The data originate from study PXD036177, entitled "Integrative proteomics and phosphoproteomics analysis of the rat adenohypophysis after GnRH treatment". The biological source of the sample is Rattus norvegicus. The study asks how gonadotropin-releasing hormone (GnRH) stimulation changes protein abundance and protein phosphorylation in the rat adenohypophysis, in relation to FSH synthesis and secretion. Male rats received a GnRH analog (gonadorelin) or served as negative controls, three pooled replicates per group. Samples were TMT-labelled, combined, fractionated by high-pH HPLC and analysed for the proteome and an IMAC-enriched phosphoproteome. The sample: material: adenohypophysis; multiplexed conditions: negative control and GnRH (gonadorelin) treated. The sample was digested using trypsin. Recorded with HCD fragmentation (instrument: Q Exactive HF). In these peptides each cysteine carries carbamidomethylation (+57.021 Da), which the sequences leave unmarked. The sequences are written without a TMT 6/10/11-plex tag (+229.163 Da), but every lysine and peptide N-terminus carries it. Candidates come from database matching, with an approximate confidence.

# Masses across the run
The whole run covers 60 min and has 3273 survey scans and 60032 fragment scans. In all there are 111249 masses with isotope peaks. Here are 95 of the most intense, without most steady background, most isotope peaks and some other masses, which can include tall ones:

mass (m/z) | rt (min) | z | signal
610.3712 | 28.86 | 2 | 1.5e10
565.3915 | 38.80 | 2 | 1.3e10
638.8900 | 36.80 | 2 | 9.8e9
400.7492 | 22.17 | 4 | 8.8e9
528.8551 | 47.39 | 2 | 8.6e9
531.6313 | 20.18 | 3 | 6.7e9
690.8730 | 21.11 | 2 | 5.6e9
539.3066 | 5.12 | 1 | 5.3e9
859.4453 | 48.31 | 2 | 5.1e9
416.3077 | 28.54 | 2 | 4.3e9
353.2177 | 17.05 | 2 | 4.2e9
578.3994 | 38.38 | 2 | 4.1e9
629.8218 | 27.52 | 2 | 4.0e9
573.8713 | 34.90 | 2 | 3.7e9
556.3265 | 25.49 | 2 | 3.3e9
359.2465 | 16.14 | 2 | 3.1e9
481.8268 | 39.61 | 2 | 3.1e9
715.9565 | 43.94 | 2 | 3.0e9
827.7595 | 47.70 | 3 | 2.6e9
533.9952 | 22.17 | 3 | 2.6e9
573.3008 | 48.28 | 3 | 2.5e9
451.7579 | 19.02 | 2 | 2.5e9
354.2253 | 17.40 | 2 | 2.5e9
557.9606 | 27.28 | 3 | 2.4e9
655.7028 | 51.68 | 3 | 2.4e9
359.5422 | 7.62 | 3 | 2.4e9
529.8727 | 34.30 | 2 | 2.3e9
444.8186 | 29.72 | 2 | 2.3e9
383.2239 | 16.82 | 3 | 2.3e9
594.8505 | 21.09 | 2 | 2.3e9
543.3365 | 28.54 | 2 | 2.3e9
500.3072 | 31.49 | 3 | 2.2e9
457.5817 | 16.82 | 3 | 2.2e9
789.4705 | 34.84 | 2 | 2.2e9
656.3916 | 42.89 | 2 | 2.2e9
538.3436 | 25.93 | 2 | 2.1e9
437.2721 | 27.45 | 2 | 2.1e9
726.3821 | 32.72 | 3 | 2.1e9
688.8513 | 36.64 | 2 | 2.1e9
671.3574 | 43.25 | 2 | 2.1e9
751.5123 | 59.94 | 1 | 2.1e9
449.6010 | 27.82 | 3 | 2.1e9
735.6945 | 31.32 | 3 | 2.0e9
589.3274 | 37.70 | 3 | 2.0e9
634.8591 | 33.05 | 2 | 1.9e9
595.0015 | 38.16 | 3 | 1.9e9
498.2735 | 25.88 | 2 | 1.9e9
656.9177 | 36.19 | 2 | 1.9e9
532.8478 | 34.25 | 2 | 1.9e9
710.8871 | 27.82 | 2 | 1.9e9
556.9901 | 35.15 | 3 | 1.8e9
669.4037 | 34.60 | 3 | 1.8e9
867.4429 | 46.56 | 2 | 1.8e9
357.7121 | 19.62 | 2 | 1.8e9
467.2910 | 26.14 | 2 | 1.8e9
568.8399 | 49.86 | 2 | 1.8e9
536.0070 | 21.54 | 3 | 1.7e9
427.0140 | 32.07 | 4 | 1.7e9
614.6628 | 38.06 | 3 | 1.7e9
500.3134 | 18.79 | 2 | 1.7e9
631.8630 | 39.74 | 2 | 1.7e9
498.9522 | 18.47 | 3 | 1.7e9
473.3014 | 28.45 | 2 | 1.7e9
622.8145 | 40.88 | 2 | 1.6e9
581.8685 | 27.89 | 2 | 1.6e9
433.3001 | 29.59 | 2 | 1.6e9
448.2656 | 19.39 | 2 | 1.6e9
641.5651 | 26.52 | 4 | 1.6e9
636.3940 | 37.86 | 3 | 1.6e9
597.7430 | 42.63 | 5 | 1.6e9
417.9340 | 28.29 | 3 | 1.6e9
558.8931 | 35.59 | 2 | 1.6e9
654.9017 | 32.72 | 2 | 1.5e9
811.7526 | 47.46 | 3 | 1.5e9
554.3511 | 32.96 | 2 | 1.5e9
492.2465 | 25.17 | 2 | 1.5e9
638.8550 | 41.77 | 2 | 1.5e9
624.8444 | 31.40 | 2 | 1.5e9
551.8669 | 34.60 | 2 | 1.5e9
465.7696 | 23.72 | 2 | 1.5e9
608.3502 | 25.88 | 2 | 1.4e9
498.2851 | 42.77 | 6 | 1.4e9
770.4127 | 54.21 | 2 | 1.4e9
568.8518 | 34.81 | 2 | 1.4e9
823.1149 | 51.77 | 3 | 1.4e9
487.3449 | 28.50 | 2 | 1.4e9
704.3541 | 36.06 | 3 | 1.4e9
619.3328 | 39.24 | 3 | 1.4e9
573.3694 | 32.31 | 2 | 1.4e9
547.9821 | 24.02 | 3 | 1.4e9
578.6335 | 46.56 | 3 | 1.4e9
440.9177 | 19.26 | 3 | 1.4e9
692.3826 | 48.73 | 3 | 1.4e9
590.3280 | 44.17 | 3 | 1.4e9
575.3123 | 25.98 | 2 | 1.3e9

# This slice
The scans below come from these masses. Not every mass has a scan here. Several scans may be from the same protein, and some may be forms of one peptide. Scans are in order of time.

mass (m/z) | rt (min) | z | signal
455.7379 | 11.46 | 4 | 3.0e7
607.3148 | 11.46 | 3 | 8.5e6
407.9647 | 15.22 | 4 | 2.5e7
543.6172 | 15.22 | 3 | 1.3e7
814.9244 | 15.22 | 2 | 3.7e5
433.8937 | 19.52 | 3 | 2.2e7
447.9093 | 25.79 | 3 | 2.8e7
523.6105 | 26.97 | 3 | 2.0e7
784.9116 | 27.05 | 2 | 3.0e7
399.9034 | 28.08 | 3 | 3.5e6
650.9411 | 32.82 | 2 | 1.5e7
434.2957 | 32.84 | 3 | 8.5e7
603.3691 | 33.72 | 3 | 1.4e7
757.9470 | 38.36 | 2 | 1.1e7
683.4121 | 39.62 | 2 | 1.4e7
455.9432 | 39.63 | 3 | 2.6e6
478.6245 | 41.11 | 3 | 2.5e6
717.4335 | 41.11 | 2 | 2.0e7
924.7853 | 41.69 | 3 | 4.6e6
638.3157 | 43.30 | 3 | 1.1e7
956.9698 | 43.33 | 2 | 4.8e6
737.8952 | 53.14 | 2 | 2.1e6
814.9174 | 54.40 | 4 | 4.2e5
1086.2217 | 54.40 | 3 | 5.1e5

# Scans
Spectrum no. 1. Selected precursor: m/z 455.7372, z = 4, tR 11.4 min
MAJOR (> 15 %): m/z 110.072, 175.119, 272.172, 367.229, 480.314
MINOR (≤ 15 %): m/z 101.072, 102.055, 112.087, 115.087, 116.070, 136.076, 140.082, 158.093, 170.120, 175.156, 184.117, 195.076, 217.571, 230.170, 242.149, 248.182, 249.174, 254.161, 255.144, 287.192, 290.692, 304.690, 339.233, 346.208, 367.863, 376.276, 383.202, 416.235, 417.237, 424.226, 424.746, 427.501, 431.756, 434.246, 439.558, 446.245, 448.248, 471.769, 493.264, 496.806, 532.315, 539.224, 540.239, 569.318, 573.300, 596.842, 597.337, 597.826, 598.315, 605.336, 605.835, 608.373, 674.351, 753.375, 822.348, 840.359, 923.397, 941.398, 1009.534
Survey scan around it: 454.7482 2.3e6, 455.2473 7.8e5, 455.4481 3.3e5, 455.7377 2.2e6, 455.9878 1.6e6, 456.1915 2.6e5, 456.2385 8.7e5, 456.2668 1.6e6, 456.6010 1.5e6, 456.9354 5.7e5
Fragment annotation:
- 101.072: imm. Q
- 102.055: imm. E
- 110.072: imm. H
- 112.087: imm. R-NH3
- 158.093: y1-NH3
- 175.119: y1
- 184.117: b1++
- 230.170: cleaved tag
- 242.149: internal-LQ
- 254.161: y2-H2O
- 255.144: y2-NH3
- 272.172: y2
- 304.690: b3++
- 339.233: a1
- 346.208: b4-H2O++
- 367.229: b1
- 448.248: b6++
- 480.314: b2
- 573.300: y5
- 608.373: b3
- 674.351: y6
- 1009.534: b7
Peptide: HLQTGENHTSVDPR - 99%
Source protein: Pre-mRNA-processing factor 6 (Prpf6, A1A5S1)

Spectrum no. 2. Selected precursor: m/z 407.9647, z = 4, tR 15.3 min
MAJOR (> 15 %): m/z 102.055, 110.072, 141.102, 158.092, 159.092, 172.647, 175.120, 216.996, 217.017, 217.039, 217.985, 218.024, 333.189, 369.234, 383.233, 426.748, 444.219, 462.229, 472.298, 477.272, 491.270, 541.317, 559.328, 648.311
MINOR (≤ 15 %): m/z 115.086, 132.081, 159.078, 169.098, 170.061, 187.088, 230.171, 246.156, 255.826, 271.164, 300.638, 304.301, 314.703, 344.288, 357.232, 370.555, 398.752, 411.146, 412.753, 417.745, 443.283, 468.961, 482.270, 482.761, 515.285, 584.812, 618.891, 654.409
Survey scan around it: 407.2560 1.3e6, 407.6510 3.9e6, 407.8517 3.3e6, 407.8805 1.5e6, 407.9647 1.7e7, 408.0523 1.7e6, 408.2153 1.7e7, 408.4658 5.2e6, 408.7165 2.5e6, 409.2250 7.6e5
Fragment annotation:
- 102.055: imm. E
- 110.072: imm. H
- 158.092: y1-NH3
- 159.078: internal-SA
- 159.092: imm. W
- 175.120: y1
- 230.171: cleaved tag
- 246.156: y2
- 255.826: b4+++
- 314.703: b3++
- 333.189: y3
- 383.233: b4++
- 417.745: b5-H2O++
- 426.748: b5++
- 444.219: y4-H2O
- 462.229: y4
- 482.270: b6-H2O++
- 482.761: b6-NH3++
- 491.270: b6++
- 648.311: y5
Peptide: RLEHSEWESAR - 99%
Source protein: Golgin B1 (Golgb1, G3V6A8)

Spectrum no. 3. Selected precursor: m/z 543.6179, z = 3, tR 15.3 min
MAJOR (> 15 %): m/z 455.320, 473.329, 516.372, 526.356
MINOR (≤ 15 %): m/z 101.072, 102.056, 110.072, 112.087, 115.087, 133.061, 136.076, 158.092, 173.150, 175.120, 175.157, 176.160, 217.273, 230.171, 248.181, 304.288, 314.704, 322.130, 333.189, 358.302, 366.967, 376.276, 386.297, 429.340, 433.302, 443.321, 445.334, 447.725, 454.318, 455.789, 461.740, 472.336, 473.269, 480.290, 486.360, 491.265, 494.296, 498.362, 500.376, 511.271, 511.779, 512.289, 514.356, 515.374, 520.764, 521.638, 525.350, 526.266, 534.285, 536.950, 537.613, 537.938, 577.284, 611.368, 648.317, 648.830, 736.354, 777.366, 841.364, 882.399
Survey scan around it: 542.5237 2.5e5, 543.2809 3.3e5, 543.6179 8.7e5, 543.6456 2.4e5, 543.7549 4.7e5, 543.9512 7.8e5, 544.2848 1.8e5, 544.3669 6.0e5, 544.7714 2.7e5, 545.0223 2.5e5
The same neutral mass as scan 2, at another charge and at about the same time. The peaks in common include that scan's b3++, b6++, y1, y3 and y5.
Fragment annotation:
- 102.056: imm. E
- 110.072: imm. H
- 112.087: imm. R-NH3
- 158.092: y1-NH3
- 175.120: y1
- 230.171: cleaved tag
- 314.704: b3++
- 333.189: y3
- 491.265: b6++
- 537.613: precursor-H2O+++
- 537.938: precursor-NH3+++
- 611.368: b3-NH3
- 648.317: y5
- 648.830: b8++
- 777.366: y6
Peptide: RLEHSEWESAR - 90%
Source protein: Golgin B1 (Golgb1, G3V6A8)

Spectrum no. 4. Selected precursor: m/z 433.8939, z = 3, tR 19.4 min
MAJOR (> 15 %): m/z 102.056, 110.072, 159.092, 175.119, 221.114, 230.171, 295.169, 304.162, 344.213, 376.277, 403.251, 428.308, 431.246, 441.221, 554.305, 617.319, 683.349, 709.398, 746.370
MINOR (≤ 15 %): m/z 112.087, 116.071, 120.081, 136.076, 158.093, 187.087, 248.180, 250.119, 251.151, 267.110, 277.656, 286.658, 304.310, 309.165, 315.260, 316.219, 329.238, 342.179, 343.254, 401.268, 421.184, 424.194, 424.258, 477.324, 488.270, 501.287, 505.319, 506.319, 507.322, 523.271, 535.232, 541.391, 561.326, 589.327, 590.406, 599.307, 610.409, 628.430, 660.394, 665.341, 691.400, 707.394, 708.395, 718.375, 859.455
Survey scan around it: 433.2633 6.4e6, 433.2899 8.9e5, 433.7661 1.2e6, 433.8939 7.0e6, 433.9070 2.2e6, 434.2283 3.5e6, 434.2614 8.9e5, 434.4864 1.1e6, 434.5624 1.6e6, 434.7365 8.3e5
Fragment annotation:
- 102.056: imm. E
- 110.072: imm. H
- 112.087: imm. R-NH3
- 158.093: y1-NH3
- 159.092: imm. W
- 175.119: y1
- 221.114: y3++
- 230.171: cleaved tag
- 251.151: internal-LH
- 267.110: internal-HE
- 277.656: y4++
- 304.162: y2
- 316.219: a1
- 342.179: y5++
- 344.213: b1
- 403.251: a2
- 424.194: y3-NH3
- 431.246: b2
- 441.221: y3
- 554.305: y4
- 589.327: a3
- 617.319: b3
- 665.341: y5-H2O
- 683.349: y5
- 718.375: a4
- 746.370: b4
- 859.455: b5
Peptide: NSWELHER - 99%
Source protein: Golgin B1 (Golgb1, G3V6A8)

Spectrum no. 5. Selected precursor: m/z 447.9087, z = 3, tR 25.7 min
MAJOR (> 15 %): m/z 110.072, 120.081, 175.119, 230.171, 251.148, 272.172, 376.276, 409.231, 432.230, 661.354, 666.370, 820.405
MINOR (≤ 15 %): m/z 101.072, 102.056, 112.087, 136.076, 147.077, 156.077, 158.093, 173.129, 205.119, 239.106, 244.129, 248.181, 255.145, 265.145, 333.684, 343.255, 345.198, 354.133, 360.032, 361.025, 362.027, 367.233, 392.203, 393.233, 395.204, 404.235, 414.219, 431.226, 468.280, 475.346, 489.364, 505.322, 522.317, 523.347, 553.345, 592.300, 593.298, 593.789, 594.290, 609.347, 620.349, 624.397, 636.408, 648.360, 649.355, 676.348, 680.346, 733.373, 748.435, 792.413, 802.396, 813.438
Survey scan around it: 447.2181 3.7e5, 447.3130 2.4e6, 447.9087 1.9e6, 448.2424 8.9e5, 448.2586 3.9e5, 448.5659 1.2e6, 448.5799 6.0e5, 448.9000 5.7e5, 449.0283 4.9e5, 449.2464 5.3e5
Fragment annotation:
- 110.072: imm. H
- 112.087: imm. R-NH3
- 120.081: imm. F
- 158.093: y1-NH3
- 175.119: y1
- 205.119: y3++
- 230.171: cleaved tag
- 255.145: y2-NH3
- 272.172: y2
- 345.198: b1
- 392.203: y3-NH3
- 395.204: internal-GSIH
- 404.235: a2
- 409.231: y3
- 414.219: b2-H2O
- 432.230: b2
- 522.317: y4
- 609.347: y5
- 648.360: y6-H2O
- 666.370: y6
- 676.348: b4
- 733.373: b5
- 792.413: a6
- 802.396: b6-H2O
- 813.438: y7
- 820.405: b6
Peptide: DSPFGSIHPR - 99%
Source protein: Sialate O-acetylesterase (Siae, P82450)

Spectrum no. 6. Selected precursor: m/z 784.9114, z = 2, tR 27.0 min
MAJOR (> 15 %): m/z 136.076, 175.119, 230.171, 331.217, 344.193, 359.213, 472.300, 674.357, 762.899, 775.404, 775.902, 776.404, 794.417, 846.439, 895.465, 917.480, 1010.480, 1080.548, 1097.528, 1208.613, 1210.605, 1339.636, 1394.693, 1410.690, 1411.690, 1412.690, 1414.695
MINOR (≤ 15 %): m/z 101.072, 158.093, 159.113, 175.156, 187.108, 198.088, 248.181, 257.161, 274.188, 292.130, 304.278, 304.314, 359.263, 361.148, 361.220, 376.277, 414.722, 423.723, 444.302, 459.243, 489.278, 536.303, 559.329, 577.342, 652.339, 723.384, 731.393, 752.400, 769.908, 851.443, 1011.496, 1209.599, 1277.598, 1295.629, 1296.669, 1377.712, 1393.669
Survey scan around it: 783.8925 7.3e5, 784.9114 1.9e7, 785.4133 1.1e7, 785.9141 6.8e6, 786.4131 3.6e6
Fragment annotation:
- 101.072: imm. Q
- 136.076: imm. Y
- 158.093: y1-NH3
- 159.113: internal-SV-CO
- 175.119: y1
- 187.108: internal-SV
- 230.171: cleaved tag
- 257.161: y2-NH3
- 274.188: y2
- 292.130: internal-YQ
- 331.217: a1
- 344.193: y3-NH3
- 359.213: b1
- 361.220: y3
- 444.302: a2
- 472.300: b2
- 489.278: y4
- 559.329: b3
- 652.339: y5
- 674.357: b4
- 723.384: y6
- 775.404: b5
- 775.902: precursor-H2O++
- 776.404: precursor-NH3++
- 794.417: y7
- 846.439: b6
- 895.465: y8
- 917.480: b7
- 1010.480: y9
- 1080.548: b8
- 1097.528: y10
- 1208.613: b9
- 1210.605: y11
- 1295.629: b10
- 1394.693: b11
Peptide: ELSDTAAYQSVR - 99%
Source protein: Sialate O-acetylesterase (Siae, P82450)

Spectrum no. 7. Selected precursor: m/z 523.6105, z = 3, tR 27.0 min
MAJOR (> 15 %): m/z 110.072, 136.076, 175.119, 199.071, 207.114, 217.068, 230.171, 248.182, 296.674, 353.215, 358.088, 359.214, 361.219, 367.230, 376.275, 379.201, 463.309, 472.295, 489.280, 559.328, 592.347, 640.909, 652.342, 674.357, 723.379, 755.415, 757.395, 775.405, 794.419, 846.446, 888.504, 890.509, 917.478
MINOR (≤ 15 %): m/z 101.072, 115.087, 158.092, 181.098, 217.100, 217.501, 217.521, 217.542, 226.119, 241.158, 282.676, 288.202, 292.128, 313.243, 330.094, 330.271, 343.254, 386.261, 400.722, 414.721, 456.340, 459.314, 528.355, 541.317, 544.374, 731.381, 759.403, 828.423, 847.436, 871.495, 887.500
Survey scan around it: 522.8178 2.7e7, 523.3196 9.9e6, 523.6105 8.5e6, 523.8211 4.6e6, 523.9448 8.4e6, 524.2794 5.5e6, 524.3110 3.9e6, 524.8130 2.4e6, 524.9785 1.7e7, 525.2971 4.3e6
The same neutral mass as scan 6, in a different charge state and at about the same time. Shared peaks include scan 6's b6, b7, y1, y3, y4, y5, y6 and y7.
Fragment annotation:
- 101.072: imm. Q
- 136.076: imm. Y
- 158.092: y1-NH3
- 175.119: y1
- 230.171: cleaved tag
- 292.128: internal-YQ
- 359.214: b1
- 361.219: y3
- 472.295: b2
- 489.280: y4
- 541.317: b3-H2O
- 559.328: b3
- 652.342: y5
- 674.357: b4
- 723.379: y6
- 757.395: b5-H2O
- 775.405: b5
- 794.419: y7
- 828.423: b6-H2O
- 846.446: b6
- 917.478: b7
Peptide: ELSDTAAYQSVR - 99%
Source protein: Sialate O-acetylesterase (Siae, P82450)

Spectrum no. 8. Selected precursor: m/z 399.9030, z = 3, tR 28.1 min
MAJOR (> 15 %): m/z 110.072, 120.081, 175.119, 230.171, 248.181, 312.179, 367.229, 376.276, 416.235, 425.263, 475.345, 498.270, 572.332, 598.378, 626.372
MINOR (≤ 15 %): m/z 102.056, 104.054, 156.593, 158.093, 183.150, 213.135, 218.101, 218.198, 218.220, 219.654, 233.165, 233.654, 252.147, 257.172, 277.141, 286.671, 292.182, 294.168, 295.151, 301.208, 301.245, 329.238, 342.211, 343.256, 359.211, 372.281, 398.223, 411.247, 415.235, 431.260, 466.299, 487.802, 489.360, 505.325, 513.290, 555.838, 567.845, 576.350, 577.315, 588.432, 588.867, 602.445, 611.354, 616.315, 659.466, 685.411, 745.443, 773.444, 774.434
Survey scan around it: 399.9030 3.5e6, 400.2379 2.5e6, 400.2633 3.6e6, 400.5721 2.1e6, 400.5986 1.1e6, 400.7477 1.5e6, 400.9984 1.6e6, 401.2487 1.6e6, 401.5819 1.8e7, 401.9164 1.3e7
Fragment annotation:
- 102.056: imm. E
- 110.072: imm. H
- 120.081: imm. F
- 156.593: y2++
- 158.093: y1-NH3
- 175.119: y1
- 213.135: y3++
- 230.171: cleaved tag
- 286.671: y4++
- 294.168: y2-H2O
- 295.151: y2-NH3
- 312.179: y2
- 359.211: b1
- 398.223: b2-H2O
- 415.235: internal-GPLF
- 416.235: b2
- 425.263: y3
- 513.290: b3
- 572.332: y4
- 598.378: a4
- 626.372: b4
- 685.411: y5
- 745.443: a5
- 773.444: b5
Peptide: EGPLFIHR - 99%
Source protein: RAS p21 protein activator 4 (Rasa4, D3ZQH9)

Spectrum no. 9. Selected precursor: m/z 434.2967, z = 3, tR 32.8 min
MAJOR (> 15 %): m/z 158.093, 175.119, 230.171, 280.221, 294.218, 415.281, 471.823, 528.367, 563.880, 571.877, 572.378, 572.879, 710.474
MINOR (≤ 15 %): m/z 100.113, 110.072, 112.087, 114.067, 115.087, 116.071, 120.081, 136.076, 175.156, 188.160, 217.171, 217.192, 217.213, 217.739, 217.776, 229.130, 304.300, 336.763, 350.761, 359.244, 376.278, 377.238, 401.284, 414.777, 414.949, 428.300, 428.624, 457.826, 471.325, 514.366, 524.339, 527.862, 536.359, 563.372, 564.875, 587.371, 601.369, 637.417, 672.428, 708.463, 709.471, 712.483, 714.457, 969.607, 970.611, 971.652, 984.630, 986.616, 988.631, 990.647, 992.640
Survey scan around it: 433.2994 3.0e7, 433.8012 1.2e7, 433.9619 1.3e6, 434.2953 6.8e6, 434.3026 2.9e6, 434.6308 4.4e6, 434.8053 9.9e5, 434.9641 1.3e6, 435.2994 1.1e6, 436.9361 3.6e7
Fragment annotation:
- 112.087: imm. R-NH3
- 158.093: y1-NH3
- 175.119: y1
- 229.130: y2-NH3
- 230.171: cleaved tag
- 294.218: b1++
- 350.761: b2++
- 359.244: y3
- 415.281: b3++
- 428.624: precursor-NH3+++
- 471.823: b4++
- 528.367: b5++
- 563.880: b6++
- 601.369: y5
- 714.457: y6
Peptide: KIELLAR - 95%
Source protein: Sialate O-acetylesterase (Siae, P82450)

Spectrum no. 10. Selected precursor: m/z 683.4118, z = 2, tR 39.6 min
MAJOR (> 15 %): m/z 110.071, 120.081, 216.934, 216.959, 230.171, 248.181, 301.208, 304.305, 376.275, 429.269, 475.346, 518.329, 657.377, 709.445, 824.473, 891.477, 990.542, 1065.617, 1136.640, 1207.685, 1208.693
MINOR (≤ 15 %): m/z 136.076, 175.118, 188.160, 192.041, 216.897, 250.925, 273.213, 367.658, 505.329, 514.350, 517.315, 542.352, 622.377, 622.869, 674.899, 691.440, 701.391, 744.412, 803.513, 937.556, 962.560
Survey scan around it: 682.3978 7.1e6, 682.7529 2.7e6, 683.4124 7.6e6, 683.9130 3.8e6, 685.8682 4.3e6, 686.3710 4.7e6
Fragment annotation:
- 120.081: imm. F
- 230.171: cleaved tag
- 273.213: a1
- 301.208: b1
- 376.275: y1
- 429.269: b2
- 475.346: y2
- 514.350: a3
- 542.352: b3
- 657.377: b4
- 674.899: precursor-NH3++
- 691.440: y4-H2O
- 709.445: y4
- 744.412: b5
- 824.473: y5
- 891.477: b6
- 937.556: y6
- 990.542: b7
- 1065.617: y7
Peptide: AQLDSFVK - 99%
Source protein: Golgin B1 (Golgb1, G3V6A8)

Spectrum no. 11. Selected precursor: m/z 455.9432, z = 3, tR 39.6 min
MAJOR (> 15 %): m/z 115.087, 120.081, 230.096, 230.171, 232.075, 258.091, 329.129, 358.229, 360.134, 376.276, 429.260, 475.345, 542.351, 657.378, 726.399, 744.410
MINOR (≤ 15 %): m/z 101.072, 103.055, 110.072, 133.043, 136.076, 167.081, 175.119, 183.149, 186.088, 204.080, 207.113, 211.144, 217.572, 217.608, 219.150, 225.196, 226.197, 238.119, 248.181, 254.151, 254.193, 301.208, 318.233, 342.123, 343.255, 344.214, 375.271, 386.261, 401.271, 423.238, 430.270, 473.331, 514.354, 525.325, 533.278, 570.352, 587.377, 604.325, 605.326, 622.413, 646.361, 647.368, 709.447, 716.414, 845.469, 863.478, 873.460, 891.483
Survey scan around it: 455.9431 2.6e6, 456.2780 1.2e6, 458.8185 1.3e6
The same neutral mass as scan 10, in a different charge state and at about the same time. Shared peaks include scan 10's b1, b3, b4, b5, b6, y1, y2 and y4.
Fragment annotation:
- 101.072: imm. Q
- 120.081: imm. F
- 230.171: cleaved tag
- 301.208: b1
- 376.276: y1
- 401.271: a2
- 475.345: y2
- 514.354: a3
- 525.325: b3-NH3
- 542.351: b3
- 622.413: y3
- 657.378: b4
- 709.447: y4
- 716.414: a5
- 726.399: b5-H2O
- 744.410: b5
- 863.478: a6
- 873.460: b6-H2O
- 891.483: b6
Peptide: AQLDSFVK - 99%
Source protein: Golgin B1 (Golgb1, G3V6A8)

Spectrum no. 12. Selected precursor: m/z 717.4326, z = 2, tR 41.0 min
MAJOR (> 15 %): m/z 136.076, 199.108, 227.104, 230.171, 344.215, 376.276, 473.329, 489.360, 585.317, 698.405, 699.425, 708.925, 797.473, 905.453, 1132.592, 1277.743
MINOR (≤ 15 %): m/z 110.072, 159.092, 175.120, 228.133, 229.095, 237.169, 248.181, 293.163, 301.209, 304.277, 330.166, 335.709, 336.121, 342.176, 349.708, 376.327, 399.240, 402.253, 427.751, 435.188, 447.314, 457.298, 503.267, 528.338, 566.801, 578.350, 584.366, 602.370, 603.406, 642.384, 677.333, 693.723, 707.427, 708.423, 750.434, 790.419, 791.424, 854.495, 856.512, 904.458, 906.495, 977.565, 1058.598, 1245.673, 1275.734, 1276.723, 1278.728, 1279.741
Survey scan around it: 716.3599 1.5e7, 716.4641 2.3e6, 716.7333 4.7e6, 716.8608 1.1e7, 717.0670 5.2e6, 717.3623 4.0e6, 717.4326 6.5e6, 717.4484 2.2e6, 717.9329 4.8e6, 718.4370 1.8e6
Fragment annotation:
- 230.171: cleaved tag
- 344.215: b1
- 376.276: y1
- 447.314: y2
- 457.298: b2
- 528.338: b3
- 578.350: y3
- 642.384: b4
- 708.423: precursor-H2O++
- 708.925: precursor-NH3++
- 856.512: b6
- 977.565: y7
- 1058.598: b8
Peptide: NIANTLMAK - 99%
Source protein: Pre-mRNA-processing factor 6 (Prpf6, A1A5S1)

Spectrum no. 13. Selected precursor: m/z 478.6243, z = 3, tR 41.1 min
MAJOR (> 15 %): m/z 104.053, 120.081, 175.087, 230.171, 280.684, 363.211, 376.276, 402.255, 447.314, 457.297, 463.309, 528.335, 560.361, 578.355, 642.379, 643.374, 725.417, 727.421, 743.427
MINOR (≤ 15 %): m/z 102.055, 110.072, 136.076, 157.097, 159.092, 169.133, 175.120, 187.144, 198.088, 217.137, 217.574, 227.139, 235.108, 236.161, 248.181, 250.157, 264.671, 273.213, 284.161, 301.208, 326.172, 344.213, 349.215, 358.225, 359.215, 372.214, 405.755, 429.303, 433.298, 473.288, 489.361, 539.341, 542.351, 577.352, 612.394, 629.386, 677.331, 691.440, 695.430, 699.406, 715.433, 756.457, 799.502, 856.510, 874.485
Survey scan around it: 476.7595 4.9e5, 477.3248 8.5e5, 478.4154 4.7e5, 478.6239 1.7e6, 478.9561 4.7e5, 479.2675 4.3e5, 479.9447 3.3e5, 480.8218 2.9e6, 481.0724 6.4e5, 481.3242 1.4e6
Same neutral mass as scan 12, in a different charge state and at about the same time. Recurring here: scan 12's b1, b2, b3, b4, b6, y1, y2 and y3.
Fragment annotation:
- 104.053: imm. M
- 230.171: cleaved tag
- 344.213: b1
- 376.276: y1
- 429.303: a2
- 447.314: y2
- 457.297: b2
- 528.335: b3
- 578.355: y3
- 642.379: b4
- 691.440: y4
- 715.433: a5
- 725.417: b5-H2O
- 743.427: b5
- 856.510: b6
Peptide: NIANTLMAK - 99%
Source protein: Pre-mRNA-processing factor 6 (Prpf6, A1A5S1)

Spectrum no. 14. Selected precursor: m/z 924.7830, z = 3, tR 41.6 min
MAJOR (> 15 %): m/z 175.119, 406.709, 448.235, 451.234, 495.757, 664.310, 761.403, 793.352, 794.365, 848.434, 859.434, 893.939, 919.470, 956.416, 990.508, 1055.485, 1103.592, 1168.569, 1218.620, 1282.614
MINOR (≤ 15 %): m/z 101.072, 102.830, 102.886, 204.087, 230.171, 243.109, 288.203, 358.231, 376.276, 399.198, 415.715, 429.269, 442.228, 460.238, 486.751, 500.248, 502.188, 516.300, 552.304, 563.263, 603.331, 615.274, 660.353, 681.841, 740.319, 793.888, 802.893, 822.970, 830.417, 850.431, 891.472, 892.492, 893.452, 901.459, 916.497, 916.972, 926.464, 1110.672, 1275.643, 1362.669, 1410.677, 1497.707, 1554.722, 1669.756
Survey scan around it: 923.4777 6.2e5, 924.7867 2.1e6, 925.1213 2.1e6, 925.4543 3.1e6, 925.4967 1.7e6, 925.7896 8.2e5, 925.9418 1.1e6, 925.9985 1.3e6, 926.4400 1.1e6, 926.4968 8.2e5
Fragment annotation:
- 101.072: imm. Q
- 175.119: y1
- 230.171: cleaved tag
- 243.109: internal-QN
- 288.203: y2
- 358.231: b1
- 429.269: b2
- 448.235: y3
- 516.300: b3
- 563.263: y4
- 603.331: b4
- 660.353: b5
- 664.310: y5
- 761.403: b6
- 793.352: y6
- 830.417: b7-H2O
- 848.434: b7
- 891.472: a8
- 901.459: b8-H2O
- 919.470: b8
- 956.416: y7
- 990.508: b9
- 1055.485: y8
- 1103.592: b10
- 1168.569: y9
- 1218.620: b11
- 1275.643: b12
- 1282.614: y10
- 1362.669: b13
- 1410.677: y11
- 1497.707: y12
- 1554.722: y13
- 1669.756: y14
Peptide: QASSGTSAALDGSQNLVYETDCLR - 99%
Source protein: Golgin B1 (Golgb1, G3V6A8)

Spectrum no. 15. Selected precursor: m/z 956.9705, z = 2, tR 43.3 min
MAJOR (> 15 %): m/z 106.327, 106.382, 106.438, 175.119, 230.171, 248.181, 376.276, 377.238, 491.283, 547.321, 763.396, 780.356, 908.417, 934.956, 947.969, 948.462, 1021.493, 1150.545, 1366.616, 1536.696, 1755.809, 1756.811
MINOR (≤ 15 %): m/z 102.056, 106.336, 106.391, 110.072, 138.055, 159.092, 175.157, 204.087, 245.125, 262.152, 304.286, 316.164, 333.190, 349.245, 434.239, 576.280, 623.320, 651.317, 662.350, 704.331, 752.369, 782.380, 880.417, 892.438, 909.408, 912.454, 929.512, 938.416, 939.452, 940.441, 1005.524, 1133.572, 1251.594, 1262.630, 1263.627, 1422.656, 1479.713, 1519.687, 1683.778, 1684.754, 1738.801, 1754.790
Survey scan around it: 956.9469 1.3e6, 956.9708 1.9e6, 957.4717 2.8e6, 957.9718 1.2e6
Fragment annotation:
- 102.056: imm. E
- 175.119: y1
- 230.171: cleaved tag
- 245.125: y2-NH3
- 262.152: y2
- 316.164: y3-NH3
- 333.190: y3
- 349.245: a1
- 377.238: b1
- 434.239: y4
- 491.283: b2
- 547.321: y5
- 623.320: a3
- 651.317: b3
- 662.350: y6
- 763.396: y7
- 780.356: b4
- 880.417: a5
- 892.438: y8
- 908.417: b5
- 947.969: precursor-H2O++
- 948.462: precursor-NH3++
- 1005.524: y9
- 1021.493: b6
- 1133.572: y10
- 1150.545: b7
- 1251.594: b8
- 1262.630: y11
- 1263.627: y11 iso1
- 1366.616: b9
- 1422.656: y12
- 1479.713: b10
- 1519.687: y13-NH3
- 1536.696: y13
- 1738.801: b13
Peptide: FNCEQLETDLTASR - 99%
Source protein: Golgin B1 (Golgb1, G3V6A8)

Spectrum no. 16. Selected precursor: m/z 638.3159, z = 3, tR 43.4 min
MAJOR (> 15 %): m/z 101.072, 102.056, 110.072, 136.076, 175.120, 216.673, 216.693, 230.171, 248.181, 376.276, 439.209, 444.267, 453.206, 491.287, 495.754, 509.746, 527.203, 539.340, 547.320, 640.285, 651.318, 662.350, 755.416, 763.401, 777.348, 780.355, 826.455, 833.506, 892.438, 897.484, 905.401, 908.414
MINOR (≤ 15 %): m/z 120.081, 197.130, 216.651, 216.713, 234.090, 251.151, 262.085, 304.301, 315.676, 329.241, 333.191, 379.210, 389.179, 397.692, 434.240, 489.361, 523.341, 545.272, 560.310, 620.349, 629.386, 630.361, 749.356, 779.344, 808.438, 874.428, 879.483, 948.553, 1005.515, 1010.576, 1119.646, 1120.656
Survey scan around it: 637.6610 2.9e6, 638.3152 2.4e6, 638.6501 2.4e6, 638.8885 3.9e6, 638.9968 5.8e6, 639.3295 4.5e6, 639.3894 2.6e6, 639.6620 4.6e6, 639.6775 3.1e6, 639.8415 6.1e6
The same neutral mass as scan 15, in a different charge state and at about the same time. The peaks in common include that scan's y1, y3, y4, y5, y6, y7, y8 and y9.
Fragment annotation:
- 101.072: imm. Q
- 102.056: imm. E
- 120.081: imm. F
- 175.120: y1
- 230.171: cleaved tag
- 333.191: y3
- 434.240: y4
- 491.287: b2
- 547.320: y5
- 651.318: b3
- 662.350: y6
- 763.401: y7
- 780.355: b4
- 874.428: y8-H2O
- 892.438: y8
- 908.414: b5
- 1005.515: y9
Peptide: FNCEQLETDLTASR - 99%
Source protein: Golgin B1 (Golgb1, G3V6A8)

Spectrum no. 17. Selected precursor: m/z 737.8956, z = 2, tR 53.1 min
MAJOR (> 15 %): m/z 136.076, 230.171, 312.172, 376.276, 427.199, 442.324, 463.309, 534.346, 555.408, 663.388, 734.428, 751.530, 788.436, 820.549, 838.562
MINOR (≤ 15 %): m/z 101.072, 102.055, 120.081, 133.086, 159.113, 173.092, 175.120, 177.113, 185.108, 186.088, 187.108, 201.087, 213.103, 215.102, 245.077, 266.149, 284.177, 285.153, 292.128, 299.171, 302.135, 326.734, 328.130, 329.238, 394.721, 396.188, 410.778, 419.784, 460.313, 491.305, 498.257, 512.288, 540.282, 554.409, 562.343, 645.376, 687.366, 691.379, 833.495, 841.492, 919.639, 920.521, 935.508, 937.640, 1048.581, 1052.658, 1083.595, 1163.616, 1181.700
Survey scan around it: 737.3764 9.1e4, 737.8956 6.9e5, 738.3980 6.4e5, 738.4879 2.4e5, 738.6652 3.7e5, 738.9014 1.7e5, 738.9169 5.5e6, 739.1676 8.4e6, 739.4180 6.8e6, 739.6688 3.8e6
Fragment annotation: none
Peptide: unassigned

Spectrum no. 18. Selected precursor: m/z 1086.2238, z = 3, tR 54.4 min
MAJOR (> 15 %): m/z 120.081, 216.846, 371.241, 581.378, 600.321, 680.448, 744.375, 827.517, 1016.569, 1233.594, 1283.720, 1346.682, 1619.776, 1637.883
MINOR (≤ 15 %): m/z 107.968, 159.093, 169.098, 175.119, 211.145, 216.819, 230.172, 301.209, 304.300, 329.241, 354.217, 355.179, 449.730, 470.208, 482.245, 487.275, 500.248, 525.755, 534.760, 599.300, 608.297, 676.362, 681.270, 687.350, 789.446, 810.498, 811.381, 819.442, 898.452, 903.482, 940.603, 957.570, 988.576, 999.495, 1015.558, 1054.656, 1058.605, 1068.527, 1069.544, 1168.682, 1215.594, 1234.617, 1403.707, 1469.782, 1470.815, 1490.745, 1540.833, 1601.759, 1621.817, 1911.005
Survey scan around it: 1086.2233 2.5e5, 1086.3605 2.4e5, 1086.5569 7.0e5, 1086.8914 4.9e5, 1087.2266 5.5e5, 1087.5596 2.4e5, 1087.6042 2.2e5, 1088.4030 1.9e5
Fragment annotation:
- 120.081: imm. F
- 159.093: imm. W
- 169.098: internal-PA
- 175.119: y1
- 211.145: internal-PL
- 230.172: cleaved tag
- 301.209: b1
- 354.217: y3-NH3
- 355.179: internal-PAW
- 371.241: y3
- 470.208: internal-PAWD
- 581.378: y5
- 600.321: b4
- 680.448: y6
- 687.350: b5
- 744.375: b6
- 810.498: y7-NH3
- 819.442: y14++
- 827.517: y7
- 898.452: b8
- 940.603: y8
- 999.495: b9
- 1054.656: y9
- 1068.527: b10-H2O
- 1168.682: y10
- 1215.594: b11-H2O
- 1233.594: b11
- 1283.720: y11
- 1346.682: b12
- 1403.707: b13
- 1469.782: y12
- 1490.745: b14
- 1540.833: y13
- 1601.759: b15-H2O
- 1619.776: b15
- 1637.883: y14
- 1911.005: y17
Peptide: APSDSGPGTSFLGSEPAWDNNLFVPLPVR - 99%
Source protein: Phytanoyl-CoA dioxygenase domain-containing protein 1 (Phyhd1, Q5BJP9)

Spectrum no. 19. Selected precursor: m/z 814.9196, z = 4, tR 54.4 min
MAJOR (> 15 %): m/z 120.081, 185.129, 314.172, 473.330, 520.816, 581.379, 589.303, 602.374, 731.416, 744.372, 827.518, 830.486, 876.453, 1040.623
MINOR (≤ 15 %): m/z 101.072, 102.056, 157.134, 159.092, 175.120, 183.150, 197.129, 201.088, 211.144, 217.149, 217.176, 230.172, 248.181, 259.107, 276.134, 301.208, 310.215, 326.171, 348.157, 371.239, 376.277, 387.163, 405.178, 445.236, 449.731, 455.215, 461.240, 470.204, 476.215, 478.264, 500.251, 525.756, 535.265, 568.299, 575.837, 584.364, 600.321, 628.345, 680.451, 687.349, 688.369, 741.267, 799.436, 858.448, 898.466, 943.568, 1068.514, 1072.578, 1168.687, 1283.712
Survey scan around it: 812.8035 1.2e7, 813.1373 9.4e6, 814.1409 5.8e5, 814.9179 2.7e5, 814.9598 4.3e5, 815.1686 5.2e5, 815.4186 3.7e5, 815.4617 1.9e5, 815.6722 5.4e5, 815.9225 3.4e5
Same neutral mass as scan 18, in a different charge state and at about the same time. Shared peaks include that scan's b6, y1, y3, y5, y6, y7, y10 and y11.
Fragment annotation:
- 102.056: imm. E
- 120.081: imm. F
- 159.092: imm. W
- 175.120: y1
- 230.172: cleaved tag
- 301.208: b1
- 310.215: internal-VPL
- 371.239: y3
- 470.204: internal-PAWD
- 581.379: y5
- 600.321: b4
- 680.451: y6
- 687.349: b5
- 744.372: b6
- 827.518: y7
- 1068.514: b10-H2O
- 1168.687: y10
- 1283.712: y11
Peptide: APSDSGPGTSFLGSEPAWDNNLFVPLPVR - 90%
Source protein: Phytanoyl-CoA dioxygenase domain-containing protein 1 (Phyhd1, Q5BJP9)

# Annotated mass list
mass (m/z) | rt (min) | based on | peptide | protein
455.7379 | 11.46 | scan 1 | HLQTGENHTSVDPR | Prpf6
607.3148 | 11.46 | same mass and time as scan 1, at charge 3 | HLQTGENHTSVDPR | Prpf6
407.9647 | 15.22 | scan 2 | RLEHSEWESAR | Golgb1
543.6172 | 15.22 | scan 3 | RLEHSEWESAR | Golgb1
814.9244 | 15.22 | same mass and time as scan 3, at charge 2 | RLEHSEWESAR | Golgb1
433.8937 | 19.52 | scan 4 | NSWELHER | Golgb1
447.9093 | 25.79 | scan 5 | DSPFGSIHPR | Siae
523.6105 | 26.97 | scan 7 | ELSDTAAYQSVR | Siae
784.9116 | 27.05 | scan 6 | ELSDTAAYQSVR | Siae
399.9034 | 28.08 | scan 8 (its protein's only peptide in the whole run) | EGPLFIHR | Rasa4 (rests on one peptide)
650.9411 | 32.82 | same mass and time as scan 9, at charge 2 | KIELLAR | Siae
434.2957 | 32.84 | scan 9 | KIELLAR | Siae
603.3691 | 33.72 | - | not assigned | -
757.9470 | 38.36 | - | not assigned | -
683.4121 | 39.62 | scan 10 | AQLDSFVK | Golgb1
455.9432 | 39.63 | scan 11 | AQLDSFVK | Golgb1
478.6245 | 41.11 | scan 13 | NIANTLMAK | Prpf6
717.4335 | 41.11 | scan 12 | NIANTLMAK | Prpf6
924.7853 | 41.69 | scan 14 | QASSGTSAALDGSQNLVYETDCLR | Golgb1
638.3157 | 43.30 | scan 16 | FNCEQLETDLTASR | Golgb1
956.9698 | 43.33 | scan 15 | FNCEQLETDLTASR | Golgb1
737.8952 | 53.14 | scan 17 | not assigned | -
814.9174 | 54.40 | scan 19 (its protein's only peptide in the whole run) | APSDSGPGTSFLGSEPAWDNNLFVPLPVR | Phyhd1 (rests on one peptide)
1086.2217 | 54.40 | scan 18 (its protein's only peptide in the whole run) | APSDSGPGTSFLGSEPAWDNNLFVPLPVR | Phyhd1 (rests on one peptide)

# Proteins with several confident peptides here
- Scans 1, 12 and 13: 2 peptides of Pre-mRNA-processing factor 6 (Prpf6, A1A5S1). These scans cover residues 190-203 and 794-802 of its 941 residues.
- Scans 2, 3, 4, 10, 11, 14, 15 and 16: 5 peptides of Golgin B1 (Golgb1, G3V6A8). These scans cover residues 2331-2344, 2434-2441, 2926-2933, 2976-2999 and 3149-3159 of its 3228 residues.
- Scans 5, 6, 7 and 9: 3 peptides of Sialate O-acetylesterase (Siae, P82450). These scans cover residues 142-153, 397-406 and 438-444 of its 542 residues.